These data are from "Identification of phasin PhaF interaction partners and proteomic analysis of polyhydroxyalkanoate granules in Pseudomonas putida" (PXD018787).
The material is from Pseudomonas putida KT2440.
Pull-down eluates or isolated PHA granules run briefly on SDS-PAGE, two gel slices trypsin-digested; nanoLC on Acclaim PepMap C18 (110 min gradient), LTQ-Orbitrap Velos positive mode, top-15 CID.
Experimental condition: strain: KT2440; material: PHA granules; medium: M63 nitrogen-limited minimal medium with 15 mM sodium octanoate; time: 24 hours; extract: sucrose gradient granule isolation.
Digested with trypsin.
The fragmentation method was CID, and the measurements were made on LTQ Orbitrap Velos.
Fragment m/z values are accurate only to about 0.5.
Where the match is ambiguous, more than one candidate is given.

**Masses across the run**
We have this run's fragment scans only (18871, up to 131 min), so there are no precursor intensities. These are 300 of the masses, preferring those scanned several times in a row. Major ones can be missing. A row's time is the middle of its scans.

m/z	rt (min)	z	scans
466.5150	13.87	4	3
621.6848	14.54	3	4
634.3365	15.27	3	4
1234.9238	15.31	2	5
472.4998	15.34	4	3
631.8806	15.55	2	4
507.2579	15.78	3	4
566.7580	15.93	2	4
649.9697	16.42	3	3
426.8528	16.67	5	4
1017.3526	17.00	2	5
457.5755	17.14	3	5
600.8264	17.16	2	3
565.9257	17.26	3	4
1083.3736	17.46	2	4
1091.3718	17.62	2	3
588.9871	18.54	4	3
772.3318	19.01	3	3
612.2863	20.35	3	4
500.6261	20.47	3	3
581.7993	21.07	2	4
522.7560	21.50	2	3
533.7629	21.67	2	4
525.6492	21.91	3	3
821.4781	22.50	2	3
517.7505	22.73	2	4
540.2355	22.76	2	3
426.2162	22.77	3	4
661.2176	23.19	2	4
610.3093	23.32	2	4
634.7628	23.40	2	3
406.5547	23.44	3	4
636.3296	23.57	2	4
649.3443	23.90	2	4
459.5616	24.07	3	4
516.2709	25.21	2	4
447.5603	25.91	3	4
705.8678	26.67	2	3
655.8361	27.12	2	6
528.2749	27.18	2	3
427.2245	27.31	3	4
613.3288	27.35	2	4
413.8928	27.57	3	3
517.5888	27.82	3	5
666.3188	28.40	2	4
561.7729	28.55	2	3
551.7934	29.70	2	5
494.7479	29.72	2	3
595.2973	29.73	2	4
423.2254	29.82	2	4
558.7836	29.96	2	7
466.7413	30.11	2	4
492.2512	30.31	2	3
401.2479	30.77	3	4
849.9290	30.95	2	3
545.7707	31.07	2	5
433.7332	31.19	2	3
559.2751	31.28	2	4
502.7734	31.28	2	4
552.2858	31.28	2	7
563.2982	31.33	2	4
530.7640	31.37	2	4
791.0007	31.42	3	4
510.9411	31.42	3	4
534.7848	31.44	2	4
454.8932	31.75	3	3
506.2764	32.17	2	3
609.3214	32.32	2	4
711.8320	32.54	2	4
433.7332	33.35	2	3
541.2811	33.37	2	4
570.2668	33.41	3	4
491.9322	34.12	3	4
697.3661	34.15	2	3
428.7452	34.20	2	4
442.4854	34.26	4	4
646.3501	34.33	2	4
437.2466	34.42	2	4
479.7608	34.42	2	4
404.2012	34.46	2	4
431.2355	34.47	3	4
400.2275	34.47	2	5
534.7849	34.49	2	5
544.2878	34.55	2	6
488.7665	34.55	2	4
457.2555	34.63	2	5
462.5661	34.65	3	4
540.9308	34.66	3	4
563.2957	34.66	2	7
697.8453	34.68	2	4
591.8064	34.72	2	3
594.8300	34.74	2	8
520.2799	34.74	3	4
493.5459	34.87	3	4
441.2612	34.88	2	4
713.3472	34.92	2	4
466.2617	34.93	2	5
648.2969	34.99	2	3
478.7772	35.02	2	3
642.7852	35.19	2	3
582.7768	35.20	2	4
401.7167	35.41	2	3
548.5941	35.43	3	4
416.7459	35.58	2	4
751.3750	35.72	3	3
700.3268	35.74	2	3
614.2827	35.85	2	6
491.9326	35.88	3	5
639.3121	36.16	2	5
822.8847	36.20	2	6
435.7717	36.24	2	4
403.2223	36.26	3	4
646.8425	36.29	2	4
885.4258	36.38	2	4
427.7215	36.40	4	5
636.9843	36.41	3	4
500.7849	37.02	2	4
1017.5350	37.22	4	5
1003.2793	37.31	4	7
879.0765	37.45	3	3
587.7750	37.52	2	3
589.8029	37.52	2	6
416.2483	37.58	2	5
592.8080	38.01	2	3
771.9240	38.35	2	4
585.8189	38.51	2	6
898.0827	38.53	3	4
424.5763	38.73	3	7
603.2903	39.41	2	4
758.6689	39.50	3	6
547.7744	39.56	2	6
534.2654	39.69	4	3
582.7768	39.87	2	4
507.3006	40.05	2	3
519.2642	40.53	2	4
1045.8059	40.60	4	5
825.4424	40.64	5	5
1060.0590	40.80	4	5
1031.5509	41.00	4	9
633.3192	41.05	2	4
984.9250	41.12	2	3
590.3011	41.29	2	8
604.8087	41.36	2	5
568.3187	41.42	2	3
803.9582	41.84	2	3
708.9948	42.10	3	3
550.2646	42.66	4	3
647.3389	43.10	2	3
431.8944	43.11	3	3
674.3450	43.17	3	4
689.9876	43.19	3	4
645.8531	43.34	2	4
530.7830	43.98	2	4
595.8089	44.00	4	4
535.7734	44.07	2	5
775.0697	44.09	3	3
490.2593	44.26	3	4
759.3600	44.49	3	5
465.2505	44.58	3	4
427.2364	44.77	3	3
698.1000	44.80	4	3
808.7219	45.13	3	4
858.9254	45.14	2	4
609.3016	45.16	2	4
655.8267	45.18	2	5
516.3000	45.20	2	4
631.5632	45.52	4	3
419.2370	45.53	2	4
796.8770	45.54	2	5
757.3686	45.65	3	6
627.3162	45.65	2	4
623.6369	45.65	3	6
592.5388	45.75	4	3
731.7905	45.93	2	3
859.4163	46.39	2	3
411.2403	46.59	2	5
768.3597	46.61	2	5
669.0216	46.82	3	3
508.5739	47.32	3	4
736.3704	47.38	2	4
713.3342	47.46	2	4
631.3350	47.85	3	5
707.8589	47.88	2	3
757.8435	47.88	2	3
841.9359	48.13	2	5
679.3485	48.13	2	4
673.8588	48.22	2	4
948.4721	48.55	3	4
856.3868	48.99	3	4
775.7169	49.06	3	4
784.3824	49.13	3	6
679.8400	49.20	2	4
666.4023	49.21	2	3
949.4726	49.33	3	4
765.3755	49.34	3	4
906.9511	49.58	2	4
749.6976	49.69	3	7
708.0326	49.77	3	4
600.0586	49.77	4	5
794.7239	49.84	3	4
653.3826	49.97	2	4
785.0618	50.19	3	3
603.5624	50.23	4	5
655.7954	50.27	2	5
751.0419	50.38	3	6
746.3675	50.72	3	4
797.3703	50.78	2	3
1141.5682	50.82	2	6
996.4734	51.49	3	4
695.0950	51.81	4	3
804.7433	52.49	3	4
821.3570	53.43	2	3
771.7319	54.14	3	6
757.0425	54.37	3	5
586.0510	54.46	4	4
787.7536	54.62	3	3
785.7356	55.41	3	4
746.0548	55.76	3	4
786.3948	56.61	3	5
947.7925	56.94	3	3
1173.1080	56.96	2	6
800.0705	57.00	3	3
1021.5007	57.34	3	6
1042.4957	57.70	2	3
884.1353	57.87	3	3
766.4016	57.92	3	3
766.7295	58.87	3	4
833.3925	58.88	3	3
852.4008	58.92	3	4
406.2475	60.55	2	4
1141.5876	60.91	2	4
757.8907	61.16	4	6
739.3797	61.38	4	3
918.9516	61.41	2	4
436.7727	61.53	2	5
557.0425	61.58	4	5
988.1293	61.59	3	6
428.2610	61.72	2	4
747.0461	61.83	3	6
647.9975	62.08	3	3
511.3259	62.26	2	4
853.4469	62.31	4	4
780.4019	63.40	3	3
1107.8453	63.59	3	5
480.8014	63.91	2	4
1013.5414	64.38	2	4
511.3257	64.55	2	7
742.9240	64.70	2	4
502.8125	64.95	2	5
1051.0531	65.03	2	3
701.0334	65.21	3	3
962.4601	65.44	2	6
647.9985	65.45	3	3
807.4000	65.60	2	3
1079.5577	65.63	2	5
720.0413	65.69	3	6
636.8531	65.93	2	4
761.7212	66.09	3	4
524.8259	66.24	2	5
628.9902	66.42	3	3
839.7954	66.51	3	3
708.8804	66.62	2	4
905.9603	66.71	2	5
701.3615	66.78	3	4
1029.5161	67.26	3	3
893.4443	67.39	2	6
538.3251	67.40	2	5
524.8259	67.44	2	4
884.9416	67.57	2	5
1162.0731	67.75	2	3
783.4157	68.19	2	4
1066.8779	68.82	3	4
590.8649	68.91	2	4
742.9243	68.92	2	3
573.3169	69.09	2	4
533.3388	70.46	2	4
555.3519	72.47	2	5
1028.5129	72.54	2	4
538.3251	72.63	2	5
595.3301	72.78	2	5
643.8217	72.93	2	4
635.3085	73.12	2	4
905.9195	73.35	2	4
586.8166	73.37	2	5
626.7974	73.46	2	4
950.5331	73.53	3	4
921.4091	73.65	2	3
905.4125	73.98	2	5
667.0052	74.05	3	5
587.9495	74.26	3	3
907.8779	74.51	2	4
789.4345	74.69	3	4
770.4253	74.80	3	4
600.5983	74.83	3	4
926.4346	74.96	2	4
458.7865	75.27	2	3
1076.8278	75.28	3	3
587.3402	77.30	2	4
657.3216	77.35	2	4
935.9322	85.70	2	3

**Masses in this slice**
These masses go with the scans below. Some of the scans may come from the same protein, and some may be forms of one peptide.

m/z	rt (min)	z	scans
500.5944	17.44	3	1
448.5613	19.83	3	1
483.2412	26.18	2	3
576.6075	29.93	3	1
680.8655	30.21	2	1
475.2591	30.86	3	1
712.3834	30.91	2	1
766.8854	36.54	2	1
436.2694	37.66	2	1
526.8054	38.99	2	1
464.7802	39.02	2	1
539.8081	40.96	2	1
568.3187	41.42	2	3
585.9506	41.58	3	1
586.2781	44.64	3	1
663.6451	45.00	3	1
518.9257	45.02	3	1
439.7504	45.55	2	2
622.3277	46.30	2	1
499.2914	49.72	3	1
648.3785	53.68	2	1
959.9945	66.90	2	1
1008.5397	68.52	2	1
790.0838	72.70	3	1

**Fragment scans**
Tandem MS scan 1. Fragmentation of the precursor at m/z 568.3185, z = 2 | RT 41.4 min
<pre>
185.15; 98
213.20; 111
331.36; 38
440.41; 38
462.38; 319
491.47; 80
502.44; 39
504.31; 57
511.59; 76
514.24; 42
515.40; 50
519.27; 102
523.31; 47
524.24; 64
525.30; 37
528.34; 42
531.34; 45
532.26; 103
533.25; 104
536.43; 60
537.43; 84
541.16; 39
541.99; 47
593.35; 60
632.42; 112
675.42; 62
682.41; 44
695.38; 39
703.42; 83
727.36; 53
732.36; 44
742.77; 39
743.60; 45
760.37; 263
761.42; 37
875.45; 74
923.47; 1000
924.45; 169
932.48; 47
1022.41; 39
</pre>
Assignment: unknown

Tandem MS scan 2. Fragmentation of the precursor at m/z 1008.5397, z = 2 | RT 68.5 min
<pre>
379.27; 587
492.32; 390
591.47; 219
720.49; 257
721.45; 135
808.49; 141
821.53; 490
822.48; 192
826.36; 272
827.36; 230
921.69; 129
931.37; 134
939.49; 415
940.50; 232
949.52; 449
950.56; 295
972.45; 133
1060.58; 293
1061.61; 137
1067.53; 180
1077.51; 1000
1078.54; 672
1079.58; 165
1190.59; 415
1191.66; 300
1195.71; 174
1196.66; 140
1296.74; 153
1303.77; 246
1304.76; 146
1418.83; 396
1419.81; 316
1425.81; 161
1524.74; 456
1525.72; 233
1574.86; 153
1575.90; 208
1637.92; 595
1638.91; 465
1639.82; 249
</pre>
Assignment: AADALGVDLIQQTEVIGFR
Confidence: 99%
Ion assignments: {"y3": 379.27, "y4": 492.32, "y5": 591.47, "y6": 720.49, "y6 M+1": 721.45, "b9-H2O": 808.49, "y7": 821.53, "y7 M+1": 822.48, "b9": 826.36, "b10": 939.49, "b10 M+1": 940.50, "y8": 949.52, "y8 M+1": 950.56, "y9-NH3": 1060.58, "y9-NH3 M+1": 1061.61, "b11": 1067.53, "y9": 1077.51, "y9 M+1": 1078.54, "y10": 1190.59, "y10 M+1": 1191.66, "b12": 1195.71, "b12 M+1": 1196.66, "b13": 1296.74, "y11": 1303.77, "y11 M+1": 1304.76, "y12": 1418.83, "y12 M+1": 1419.81, "b14": 1425.81, "b15": 1524.74, "b15 M+1": 1525.72, "y14": 1574.86, "b16": 1637.92, "b16 M+1": 1638.91}

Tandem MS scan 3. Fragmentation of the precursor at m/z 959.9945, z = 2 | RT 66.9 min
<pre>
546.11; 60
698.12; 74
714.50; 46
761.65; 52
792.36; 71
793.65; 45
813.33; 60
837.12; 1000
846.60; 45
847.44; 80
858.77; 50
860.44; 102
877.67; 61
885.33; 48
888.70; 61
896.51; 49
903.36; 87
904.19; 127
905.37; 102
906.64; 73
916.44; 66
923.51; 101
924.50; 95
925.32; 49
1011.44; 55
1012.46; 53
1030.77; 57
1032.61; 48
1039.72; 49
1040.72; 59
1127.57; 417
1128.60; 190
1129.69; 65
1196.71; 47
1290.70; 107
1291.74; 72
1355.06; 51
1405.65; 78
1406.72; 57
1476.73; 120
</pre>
Assignment: FVPVADYPAVVESLAADR
Confidence: 90%
Ion assignments: {"b7": 792.36, "y16++": 837.12, "y8": 860.44, "y11": 1127.57, "y11 M+1": 1128.60, "y12": 1290.70, "y12 M+1": 1291.74, "y13": 1405.65, "y13 M+1": 1406.72, "y14": 1476.73}

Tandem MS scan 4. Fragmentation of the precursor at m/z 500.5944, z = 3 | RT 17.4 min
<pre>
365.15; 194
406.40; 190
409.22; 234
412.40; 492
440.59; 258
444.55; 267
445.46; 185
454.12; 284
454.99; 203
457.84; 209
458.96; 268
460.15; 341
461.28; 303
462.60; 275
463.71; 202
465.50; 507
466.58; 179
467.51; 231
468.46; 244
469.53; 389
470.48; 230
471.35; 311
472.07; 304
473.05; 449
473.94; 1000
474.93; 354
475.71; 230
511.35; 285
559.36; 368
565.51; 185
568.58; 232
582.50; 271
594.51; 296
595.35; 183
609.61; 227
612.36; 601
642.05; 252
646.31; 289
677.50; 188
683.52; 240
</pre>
Assignment: RVGVVTAGNSGHM[Oxidation]AK
Confidence: 99%
Ion assignments: {"y3": 365.15, "y8++": 409.22, "b4": 412.40, "b10++": 471.35, "b5": 511.35, "y5": 559.36, "b12++": 568.58, "y12++ or b6-H2O": 594.51, "b6": 612.36, "b13++": 642.05, "y6": 646.31, "b14++": 677.50, "b7": 683.52}

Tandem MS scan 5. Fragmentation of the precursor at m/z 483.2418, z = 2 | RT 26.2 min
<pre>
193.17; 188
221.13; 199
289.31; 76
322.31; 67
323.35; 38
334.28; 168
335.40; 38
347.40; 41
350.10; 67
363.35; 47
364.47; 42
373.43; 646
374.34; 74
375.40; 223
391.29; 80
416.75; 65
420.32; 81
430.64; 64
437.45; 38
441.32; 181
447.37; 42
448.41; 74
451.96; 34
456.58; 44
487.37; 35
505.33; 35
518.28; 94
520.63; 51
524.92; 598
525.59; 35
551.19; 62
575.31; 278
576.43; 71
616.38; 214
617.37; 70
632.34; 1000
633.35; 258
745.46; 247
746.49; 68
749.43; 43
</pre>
Assignment: GYLGGGNTAR
Confidence: 99%
Ion assignments: {"a2": 193.17, "b2": 221.13, "b3": 334.28, "y3": 347.40, "a4": 363.35, "y8++": 373.43, "b4": 391.29, "b5": 448.41, "b6-H2O": 487.37, "b6": 505.33, "y5": 518.28, "y6": 575.31, "y6 M+1": 576.43, "y7": 632.34, "y7 M+1": 633.35, "y8": 745.46, "y8 M+1": 746.49}

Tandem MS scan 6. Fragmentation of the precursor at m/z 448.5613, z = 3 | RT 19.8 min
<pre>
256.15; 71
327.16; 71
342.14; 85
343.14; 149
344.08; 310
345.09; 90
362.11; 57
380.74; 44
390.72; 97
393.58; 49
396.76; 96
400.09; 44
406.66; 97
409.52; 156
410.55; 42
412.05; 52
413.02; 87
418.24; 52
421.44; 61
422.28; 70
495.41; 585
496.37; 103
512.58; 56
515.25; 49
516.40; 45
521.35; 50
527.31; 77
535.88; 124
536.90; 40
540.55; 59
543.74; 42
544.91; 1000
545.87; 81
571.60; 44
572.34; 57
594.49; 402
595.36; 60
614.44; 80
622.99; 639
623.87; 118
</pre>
Against scan 4, the neutral mass is about 156.10 Da lighter. The peaks in common include that scan's y8++. Shifted by that mass: scan 4's b4 to 256.15 (b3 here), b7 to 527.31 (b6 here).
Assignment: VGVVTAGNSGHM[Oxidation]AK
Confidence: 90%
Ion assignments: {"b3": 256.15, "y7++": 380.74, "y12+++": 396.76, "y8++": 409.52, "b10-H2O++": 413.02, "y10++": 495.41, "b6": 527.31, "y11-H2O++": 535.88, "y11++": 544.91, "y12++": 594.49, "y13++": 622.99}

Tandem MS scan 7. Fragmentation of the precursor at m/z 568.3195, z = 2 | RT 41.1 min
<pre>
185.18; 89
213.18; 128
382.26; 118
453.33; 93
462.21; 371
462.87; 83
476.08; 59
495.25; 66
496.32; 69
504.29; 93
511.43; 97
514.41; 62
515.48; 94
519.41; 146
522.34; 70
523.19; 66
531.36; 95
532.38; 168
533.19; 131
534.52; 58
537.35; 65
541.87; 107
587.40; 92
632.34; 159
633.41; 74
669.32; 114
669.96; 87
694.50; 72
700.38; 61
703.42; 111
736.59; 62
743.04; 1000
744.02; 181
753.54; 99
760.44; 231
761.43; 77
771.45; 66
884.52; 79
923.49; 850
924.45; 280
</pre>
Assignment: IVYGALD[Carbamidomethyl]TVK
Confidence: 70%
Ion assignments: {"a2": 185.18, "b2": 213.18, "y8-H2O++": 453.33, "y8++": 462.21, "b5": 504.29, "y4": 519.41, "y5": 632.34, "y5 M+1": 633.41, "y6": 703.42, "y7": 760.44, "b7-H2O": 771.45, "y8": 923.49, "y8 M+1": 924.45}

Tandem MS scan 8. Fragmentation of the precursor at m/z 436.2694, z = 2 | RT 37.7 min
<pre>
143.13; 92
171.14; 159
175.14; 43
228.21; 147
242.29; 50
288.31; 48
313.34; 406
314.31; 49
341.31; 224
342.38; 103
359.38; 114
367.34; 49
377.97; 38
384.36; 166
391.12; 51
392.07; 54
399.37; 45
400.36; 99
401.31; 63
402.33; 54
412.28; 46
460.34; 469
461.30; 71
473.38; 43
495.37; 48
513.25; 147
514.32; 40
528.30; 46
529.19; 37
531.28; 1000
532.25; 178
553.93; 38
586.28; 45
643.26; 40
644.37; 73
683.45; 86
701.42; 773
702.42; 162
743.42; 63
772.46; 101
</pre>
Assignment: VAGLATALR
Confidence: 99%
Ion assignments: {"a2": 143.13, "b2": 171.14, "y1": 175.14, "b3": 228.21, "y2": 288.31, "b4 or y3-H2O": 341.31, "y3": 359.38, "a5": 384.36, "b5": 412.28, "y4": 460.34, "y4 M+1": 461.30, "b6-H2O": 495.37, "b6": 513.25, "y5": 531.28, "y5 M+1": 532.25, "y6": 644.37, "y7-H2O": 683.45, "y7": 701.42, "y7 M+1": 702.42, "y8": 772.46}

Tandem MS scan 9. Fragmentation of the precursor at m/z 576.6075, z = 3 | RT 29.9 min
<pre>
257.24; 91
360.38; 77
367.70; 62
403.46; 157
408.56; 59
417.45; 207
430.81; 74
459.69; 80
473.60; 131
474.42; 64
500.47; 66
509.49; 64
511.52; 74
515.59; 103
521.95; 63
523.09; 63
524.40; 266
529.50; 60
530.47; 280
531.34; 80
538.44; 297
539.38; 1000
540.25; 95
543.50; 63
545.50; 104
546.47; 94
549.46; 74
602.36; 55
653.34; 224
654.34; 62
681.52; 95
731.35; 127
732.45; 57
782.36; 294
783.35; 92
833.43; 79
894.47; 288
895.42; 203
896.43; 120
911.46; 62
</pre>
Assignment: DGGHRPNVIEGEYER
Confidence: 90%
Ion assignments: {"b7++": 367.70, "b8++": 417.45, "b9++": 473.60, "y12+++": 500.47, "b5": 523.09, "b10++ or y14+++": 538.44, "b6-H2O": 602.36, "y5": 653.34, "y5 M+1": 654.34, "y11++": 681.52, "y6": 782.36, "y6 M+1": 783.35, "b8": 833.43}

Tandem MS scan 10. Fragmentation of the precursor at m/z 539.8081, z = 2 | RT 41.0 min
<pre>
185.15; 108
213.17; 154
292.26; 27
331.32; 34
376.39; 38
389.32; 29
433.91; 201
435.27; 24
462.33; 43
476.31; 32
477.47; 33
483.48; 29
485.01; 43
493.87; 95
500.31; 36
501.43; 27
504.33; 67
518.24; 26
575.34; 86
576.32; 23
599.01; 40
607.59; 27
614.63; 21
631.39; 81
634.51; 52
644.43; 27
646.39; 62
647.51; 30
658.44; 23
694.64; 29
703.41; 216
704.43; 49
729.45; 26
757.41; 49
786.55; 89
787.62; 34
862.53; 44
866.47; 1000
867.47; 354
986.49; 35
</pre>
Assignment: IVYGALDTVK
Confidence: 99%
Ion assignments: {"a2": 185.15, "b2": 213.17, "y8++": 433.91, "y4": 462.33, "a5": 476.31, "b5": 504.33, "y5": 575.34, "y5 M+1": 576.32, "y6": 646.39, "y6 M+1": 647.51, "y7": 703.41, "y8": 866.47, "y8 M+1": 867.47}

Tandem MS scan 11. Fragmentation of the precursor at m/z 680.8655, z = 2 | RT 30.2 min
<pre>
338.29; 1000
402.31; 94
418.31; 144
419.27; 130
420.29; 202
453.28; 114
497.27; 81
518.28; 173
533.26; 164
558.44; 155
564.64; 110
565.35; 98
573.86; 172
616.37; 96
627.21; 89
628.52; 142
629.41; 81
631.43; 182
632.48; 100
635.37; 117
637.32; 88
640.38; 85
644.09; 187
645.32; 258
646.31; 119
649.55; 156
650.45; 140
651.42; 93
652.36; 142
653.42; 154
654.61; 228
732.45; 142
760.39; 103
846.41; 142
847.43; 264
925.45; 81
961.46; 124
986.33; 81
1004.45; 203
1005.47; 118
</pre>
Assignment: LTAAGTNAQLGTSR
Confidence: 75%
Ion assignments: {"y4": 420.29, "b6-H2O": 497.27, "y5": 533.26, "y12++": 573.86, "y7": 732.45, "y8": 846.41, "y10": 1004.45, "y10 M+1": 1005.47}

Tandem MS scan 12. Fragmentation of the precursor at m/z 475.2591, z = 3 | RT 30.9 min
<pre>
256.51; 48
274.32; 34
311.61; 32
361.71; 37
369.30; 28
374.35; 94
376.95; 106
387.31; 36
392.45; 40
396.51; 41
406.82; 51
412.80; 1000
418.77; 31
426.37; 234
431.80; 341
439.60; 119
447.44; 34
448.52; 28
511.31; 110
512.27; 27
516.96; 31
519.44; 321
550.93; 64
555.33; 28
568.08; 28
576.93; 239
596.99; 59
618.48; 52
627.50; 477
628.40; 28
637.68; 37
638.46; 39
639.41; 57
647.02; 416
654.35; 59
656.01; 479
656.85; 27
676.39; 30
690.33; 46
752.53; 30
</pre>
Assignment: LGTDSVVIQHGAAR
Confidence: 99%
Ion assignments: {"b4-H2O": 369.30, "y4": 374.35, "y7++": 376.95, "b4": 387.31, "y8++": 426.37, "y5": 511.31, "y5 M+1": 512.27, "y10++": 519.44, "b6-H2O": 555.33, "y11++": 576.93, "y12++": 627.50, "y6": 639.41, "y13-H2O++": 647.02, "y13++": 656.01, "y7": 752.53}

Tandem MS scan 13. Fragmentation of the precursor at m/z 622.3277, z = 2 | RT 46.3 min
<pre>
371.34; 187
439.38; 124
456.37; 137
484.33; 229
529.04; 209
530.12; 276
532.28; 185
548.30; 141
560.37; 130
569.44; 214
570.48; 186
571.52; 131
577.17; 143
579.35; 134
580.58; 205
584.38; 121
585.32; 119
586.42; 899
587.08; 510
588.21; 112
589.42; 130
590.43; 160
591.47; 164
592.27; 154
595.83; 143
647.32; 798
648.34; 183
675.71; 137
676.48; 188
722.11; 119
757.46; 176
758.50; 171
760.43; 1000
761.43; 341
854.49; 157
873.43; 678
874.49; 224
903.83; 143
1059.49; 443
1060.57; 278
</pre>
Assignment: LAGELLDAAE[Carbamidomethyl]GK
Confidence: 65%
Ion assignments: {"b4": 371.34, "a5": 456.37, "b5": 484.33, "y5": 532.28, "b6-H2O": 579.35, "y6": 647.32, "y6 M+1": 648.34, "y7": 760.43, "y7 M+1": 761.43, "b9": 854.49, "y8": 873.43, "y8 M+1": 874.49, "y10": 1059.49, "y10 M+1": 1060.57}

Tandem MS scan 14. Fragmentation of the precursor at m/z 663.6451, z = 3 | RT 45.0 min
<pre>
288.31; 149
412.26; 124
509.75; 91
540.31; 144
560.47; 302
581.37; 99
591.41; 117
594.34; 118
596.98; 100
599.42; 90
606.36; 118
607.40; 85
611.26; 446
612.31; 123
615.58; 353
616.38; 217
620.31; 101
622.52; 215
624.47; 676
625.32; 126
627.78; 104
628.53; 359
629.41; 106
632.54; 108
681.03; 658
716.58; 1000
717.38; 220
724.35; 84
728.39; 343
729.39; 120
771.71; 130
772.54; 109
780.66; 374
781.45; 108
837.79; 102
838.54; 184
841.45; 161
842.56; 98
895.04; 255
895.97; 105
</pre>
Assignment: EANDQAIQTYDSLHDLR
Confidence: 99%
Ion assignments: {"y2": 288.31, "y8++": 509.75, "y4": 540.31, "y9++": 560.47, "b6-H2O": 611.26, "b6-H2O M+1": 612.31, "y10++": 624.47, "y11++": 681.03, "y12++": 716.58, "b7-H2O": 724.35, "y13++": 780.66, "y14++": 837.79, "y15++": 895.04}

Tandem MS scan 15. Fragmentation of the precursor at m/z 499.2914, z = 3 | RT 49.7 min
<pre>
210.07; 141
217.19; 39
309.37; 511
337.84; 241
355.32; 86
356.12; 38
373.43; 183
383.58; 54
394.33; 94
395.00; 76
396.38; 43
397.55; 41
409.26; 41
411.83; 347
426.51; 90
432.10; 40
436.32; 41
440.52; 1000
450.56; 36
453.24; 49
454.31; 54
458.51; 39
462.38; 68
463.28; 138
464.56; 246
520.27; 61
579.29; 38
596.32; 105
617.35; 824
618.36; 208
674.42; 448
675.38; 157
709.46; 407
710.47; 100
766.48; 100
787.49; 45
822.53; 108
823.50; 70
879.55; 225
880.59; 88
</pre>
Assignment: DGKPVVLLGPFPTR
Confidence: 90%
Ion assignments: {"y5++": 309.37, "y6++": 337.84, "b7++ or y3-H2O": 355.32, "y3": 373.43, "y7++": 394.33, "b8++": 411.83, "b9++": 440.52, "y4": 520.27, "b6-NH3": 579.29, "b6": 596.32, "y5": 617.35, "y5 M+1": 618.36, "y6": 674.42, "y6 M+1": 675.38, "b7": 709.46, "b7 M+1": 710.47, "y7": 787.49, "b8": 822.53, "b8 M+1": 823.50, "b9": 879.55, "b9 M+1": 880.59}

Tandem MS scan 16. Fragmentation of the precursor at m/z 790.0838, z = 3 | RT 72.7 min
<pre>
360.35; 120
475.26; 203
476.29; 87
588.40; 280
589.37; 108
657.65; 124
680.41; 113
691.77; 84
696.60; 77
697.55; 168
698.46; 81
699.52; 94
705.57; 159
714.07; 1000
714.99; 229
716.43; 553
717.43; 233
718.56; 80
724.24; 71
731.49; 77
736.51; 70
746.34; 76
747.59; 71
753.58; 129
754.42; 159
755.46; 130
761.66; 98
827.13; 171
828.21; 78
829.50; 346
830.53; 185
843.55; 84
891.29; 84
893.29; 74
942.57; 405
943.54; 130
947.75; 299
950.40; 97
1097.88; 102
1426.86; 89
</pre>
Assignment: NQILNLTTDNANILLQIDNAR selected as M+1
Confidence: 85%
Ion assignments: {"y3": 360.35, "y4": 475.26, "y4 M+1": 476.29, "y5": 588.40, "y5 M+1": 589.37, "b6": 696.60, "y6": 716.43, "y6 M+1": 717.43, "y7": 829.50, "y7 M+1": 830.53, "y16++": 893.29, "y8": 942.57, "y8 M+1": 943.54, "y17++": 950.40}

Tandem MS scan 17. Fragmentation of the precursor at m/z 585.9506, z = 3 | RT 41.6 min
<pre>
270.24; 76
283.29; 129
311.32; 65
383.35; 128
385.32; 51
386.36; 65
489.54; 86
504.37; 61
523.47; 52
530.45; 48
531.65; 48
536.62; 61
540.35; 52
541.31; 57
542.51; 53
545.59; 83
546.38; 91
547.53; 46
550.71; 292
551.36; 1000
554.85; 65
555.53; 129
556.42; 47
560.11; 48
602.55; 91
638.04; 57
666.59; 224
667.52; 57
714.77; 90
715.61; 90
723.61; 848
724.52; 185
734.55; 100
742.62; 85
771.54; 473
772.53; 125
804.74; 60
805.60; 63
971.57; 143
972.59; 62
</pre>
Assignment: FYNGALIDEHGAAAVAH
Confidence: 99%
Ion assignments: {"y6++": 270.24, "a2": 283.29, "b2": 311.32, "y10++": 489.54, "y11++": 545.59, "y12++": 602.55, "y13++": 638.04, "y14++": 666.59, "y15++": 723.61, "y16++": 804.74}

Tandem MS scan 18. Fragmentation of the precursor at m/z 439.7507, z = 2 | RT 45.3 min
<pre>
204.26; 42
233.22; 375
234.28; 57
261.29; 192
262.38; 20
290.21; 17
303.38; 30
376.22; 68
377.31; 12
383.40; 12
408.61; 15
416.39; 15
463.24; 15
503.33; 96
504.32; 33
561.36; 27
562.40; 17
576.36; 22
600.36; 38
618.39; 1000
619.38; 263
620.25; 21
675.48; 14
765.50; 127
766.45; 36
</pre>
Assignment: unassigned

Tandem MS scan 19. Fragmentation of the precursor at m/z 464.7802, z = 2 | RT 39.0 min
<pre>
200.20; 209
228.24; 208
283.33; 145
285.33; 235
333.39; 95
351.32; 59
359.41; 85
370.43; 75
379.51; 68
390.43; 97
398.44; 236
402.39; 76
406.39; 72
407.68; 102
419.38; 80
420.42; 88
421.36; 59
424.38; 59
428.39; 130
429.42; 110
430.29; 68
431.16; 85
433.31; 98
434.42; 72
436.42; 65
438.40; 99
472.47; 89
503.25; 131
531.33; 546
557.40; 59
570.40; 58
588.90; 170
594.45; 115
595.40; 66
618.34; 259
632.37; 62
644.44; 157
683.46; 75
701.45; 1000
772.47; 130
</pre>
Relative to scan 8, this peptide measures about 57.02 Da heavier. Shared peaks include that scan's y3, y5, y6, y7 and y8. Moved by the same mass: that scan's b2 to 228.24, b3 to 285.33, b6 to 570.40.
Assignment: [Carbamidomethyl]-VAGLATALR
Confidence: 85%
Ion assignments: {"a2": 200.20, "b2": 228.24, "b3": 285.33, "y7++": 351.32, "y3": 359.41, "b4": 398.44, "y5": 531.33, "b6": 570.40, "y6": 644.44, "y7-H2O": 683.46, "y7": 701.45, "y8": 772.47}

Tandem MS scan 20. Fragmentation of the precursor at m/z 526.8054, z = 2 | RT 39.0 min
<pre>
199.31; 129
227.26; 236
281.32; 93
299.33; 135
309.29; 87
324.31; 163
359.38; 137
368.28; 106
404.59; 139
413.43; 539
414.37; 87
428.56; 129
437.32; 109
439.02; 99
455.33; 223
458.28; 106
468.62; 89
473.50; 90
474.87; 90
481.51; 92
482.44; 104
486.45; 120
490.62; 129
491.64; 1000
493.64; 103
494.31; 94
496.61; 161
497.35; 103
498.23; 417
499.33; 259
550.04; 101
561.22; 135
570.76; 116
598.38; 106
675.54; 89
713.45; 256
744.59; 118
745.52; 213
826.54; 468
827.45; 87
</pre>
Assignment: ILLDAPAPSR
Confidence: 90%
Ion assignments: {"a2": 199.31, "b2": 227.26, "y3": 359.38, "b4-H2O": 437.32, "b4": 455.33, "y6": 598.38, "y7": 713.45, "y8": 826.54, "y8 M+1": 827.45}

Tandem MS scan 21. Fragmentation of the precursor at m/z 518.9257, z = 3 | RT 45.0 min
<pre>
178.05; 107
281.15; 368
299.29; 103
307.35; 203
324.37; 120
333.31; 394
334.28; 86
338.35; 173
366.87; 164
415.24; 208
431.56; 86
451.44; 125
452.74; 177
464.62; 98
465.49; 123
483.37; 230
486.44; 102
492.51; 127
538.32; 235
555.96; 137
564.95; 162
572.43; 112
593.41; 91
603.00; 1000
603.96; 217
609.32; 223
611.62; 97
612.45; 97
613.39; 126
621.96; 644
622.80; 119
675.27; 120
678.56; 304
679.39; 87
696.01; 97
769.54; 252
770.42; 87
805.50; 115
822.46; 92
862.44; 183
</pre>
Assignment: QALNEHGPVFEWK
Confidence: 99%
Ion assignments: {"y2": 333.31, "b6-H2O++": 338.35, "b7-H2O++": 366.87, "b8-H2O++ or y10+++": 415.24, "y11+++": 452.74, "b5-H2O or b10-H2O++": 538.32, "y9++": 564.95, "b11-H2O++": 603.00, "y4": 609.32, "y10++": 621.96, "y11++": 678.56, "b12-H2O++": 696.01, "y6": 805.50, "y7": 862.44}

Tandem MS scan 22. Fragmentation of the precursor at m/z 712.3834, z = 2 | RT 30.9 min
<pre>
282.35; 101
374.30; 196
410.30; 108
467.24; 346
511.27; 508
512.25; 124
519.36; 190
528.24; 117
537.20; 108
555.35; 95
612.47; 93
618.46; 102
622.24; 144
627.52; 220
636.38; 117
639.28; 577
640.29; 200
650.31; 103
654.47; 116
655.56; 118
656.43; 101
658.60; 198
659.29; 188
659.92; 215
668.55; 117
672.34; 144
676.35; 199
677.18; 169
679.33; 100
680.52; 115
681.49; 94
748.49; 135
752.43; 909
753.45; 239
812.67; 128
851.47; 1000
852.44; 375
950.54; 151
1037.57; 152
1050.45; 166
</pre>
Same neutral mass as scan 12, in a different charge state and at about the same time. Shared peaks include scan 12's y4, y5, y6, y7, y10++ and y12++.
Assignment: LGTDSVVIQHGAAR
Confidence: 99%
Ion assignments: {"y4": 374.30, "y5": 511.27, "y5 M+1": 512.25, "y10++": 519.36, "b6-H2O": 555.35, "y6-NH3": 622.24, "y12++": 627.52, "y6": 639.28, "y6 M+1": 640.29, "b7": 672.34, "y7": 752.43, "y7 M+1": 753.45, "y8": 851.47, "y8 M+1": 852.44, "y9": 950.54, "y10": 1037.57, "b10": 1050.45}

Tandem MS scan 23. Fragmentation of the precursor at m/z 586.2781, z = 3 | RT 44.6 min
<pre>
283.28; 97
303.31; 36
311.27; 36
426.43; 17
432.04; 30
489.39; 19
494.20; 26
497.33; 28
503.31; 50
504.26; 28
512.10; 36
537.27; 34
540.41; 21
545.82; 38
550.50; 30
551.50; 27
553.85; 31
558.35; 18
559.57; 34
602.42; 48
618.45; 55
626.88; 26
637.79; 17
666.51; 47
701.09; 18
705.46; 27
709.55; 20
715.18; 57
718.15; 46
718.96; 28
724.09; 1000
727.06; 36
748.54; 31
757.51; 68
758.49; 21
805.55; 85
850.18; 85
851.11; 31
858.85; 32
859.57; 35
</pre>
Against scan 17, the neutral mass is about 0.98 Da heavier. The peaks in common include scan 17's b2, y11++, y12++, y14++ and y15++.
Assignment: FYN[Deamidated]GALIDEHGAAAVAH
Confidence: 98%
Ion assignments: {"a2": 283.28, "b2": 311.27, "y11++": 545.82, "y12++": 602.42, "y14++": 666.51, "y15++": 724.09, "y16++": 805.55}

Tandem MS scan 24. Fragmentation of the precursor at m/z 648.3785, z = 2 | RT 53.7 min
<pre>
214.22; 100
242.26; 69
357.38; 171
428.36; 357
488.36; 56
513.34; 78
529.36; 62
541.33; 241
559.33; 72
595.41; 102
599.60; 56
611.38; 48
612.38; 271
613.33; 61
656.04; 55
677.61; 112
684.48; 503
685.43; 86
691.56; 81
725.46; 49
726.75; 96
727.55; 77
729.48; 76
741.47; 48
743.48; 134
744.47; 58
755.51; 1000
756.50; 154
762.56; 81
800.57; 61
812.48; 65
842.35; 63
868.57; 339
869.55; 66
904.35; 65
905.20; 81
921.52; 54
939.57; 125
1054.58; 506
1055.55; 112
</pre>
Assignment: [Carbamidomethyl]-ALDAIAPLVEVK
Confidence: 70%
Ion assignments: {"a2": 214.22, "b2": 242.26, "b3 or y3-H2O": 357.38, "b4": 428.36, "a5": 513.34, "b5": 541.33, "b6": 612.38, "b6 M+1": 613.33, "y6": 684.48, "y6 M+1": 685.43, "b7-H2O": 691.56, "y7": 755.51, "y7 M+1": 756.50, "y8": 868.57, "y8 M+1": 869.55, "y9": 939.57, "y10": 1054.58, "y10 M+1": 1055.55}

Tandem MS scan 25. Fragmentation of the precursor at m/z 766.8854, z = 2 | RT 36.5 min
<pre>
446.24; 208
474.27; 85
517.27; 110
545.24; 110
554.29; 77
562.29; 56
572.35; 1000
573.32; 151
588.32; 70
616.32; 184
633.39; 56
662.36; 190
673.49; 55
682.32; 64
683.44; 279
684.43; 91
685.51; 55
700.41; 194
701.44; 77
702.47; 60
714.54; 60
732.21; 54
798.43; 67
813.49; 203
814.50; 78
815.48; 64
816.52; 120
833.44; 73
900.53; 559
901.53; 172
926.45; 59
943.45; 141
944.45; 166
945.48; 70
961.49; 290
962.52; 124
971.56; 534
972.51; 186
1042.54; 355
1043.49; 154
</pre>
Assignment: VGGNYAASLQPGAEAK
Confidence: 90%
Ion assignments: {"b5-NH3": 474.27, "b6-NH3": 545.24, "y6-H2O": 554.29, "b6": 562.29, "y6": 572.35, "y6 M+1": 573.32, "b7-NH3": 616.32, "b7": 633.39, "y7-H2O": 682.32, "y7-NH3": 683.44, "y7-NH3 M+1": 684.43, "y7": 700.41, "y7 M+1": 701.44, "y8": 813.49, "y8 M+1": 814.50, "b9-NH3": 816.52, "b9": 833.44, "y9": 900.53, "y9 M+1": 901.53, "b10-H2O": 943.45, "b10-NH3": 944.45, "b10-NH3 M+1": 945.48, "b10": 961.49, "b10 M+1": 962.52, "y10": 971.56, "y10 M+1": 972.51, "y11": 1042.54, "y11 M+1": 1043.49}

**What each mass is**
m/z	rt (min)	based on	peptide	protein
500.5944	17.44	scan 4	RVGVVTAGNSGHM[Oxidation]AK	soxB
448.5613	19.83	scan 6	VGVVTAGNSGHM[Oxidation]AK	soxB
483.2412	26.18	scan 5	GYLGGGNTAR	soxB
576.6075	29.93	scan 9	DGGHRPNVIEGEYER	Membrane protein FxsA (Q88N57)
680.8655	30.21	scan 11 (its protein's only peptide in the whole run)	LTAAGTNAQLGTSR (uncertain)	murC, if the peptide is right (rests on one peptide)
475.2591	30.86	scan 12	LGTDSVVIQHGAAR	SPOR domain-containing protein (Q88K43)
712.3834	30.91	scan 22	LGTDSVVIQHGAAR	SPOR domain-containing protein (Q88K43)
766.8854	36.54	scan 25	VGGNYAASLQPGAEAK	ilvE
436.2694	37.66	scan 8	VAGLATALR	Membrane protein FxsA (Q88N57)
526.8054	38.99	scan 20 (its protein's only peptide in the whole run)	ILLDAPAPSR	ER-bound oxygenase mpaB/mpaB'/Rubber oxygenase catalytic domain-containing protein (Q88DW5) (rests on one peptide)
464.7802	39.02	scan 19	[Carbamidomethyl]-VAGLATALR	Membrane protein FxsA (Q88N57)
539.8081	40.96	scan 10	IVYGALDTVK	rpsG
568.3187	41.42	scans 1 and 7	IVYGALD[Carbamidomethyl]TVK (uncertain)	rpsG, if the peptide is right
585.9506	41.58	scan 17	FYNGALIDEHGAAAVAH	soxB
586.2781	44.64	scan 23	FYN[Deamidated]GALIDEHGAAAVAH	soxB
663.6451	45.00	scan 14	EANDQAIQTYDSLHDLR	Uncharacterized protein (A0A140FWJ4)
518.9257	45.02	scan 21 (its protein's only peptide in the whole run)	QALNEHGPVFEWK	Lipoprotein (Q88C79) (rests on one peptide)
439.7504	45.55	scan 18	unknown	-
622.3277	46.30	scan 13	LAGELLDAAE[Carbamidomethyl]GK (uncertain)	rpsG, if the peptide is right
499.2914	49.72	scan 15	DGKPVVLLGPFPTR	SPOR domain-containing protein (Q88K43)
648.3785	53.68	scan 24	[Carbamidomethyl]-ALDAIAPLVEVK (uncertain)	rpsG, if the peptide is right
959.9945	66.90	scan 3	FVPVADYPAVVESLAADR	ptxB
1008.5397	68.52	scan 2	AADALGVDLIQQTEVIGFR	soxB
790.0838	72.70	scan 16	NQILNLTTDNANILLQIDNAR selected as M+1	KRT10 of Homo sapiens (or a close relative), a contaminant

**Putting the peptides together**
- Scans 2, 4, 5, 6, 17 and 23: 5 peptides of Sarcosine oxidase subunit beta (soxB, Q88R11). These scans cover residues 66-75, 194-212, 232-246 and 400-416 of its 416 residues.
- Scans 8, 9 and 19: 2 peptides of Membrane protein FxsA (PP_1359, Q88N57). These scans cover residues 48-56 and 136-150 of its 153 residues.
- Scans 12, 15 and 22: 2 peptides of SPOR domain-containing protein (PP_2449, Q88K43). These scans cover residues 149-162 and 176-189 of its 189 residues.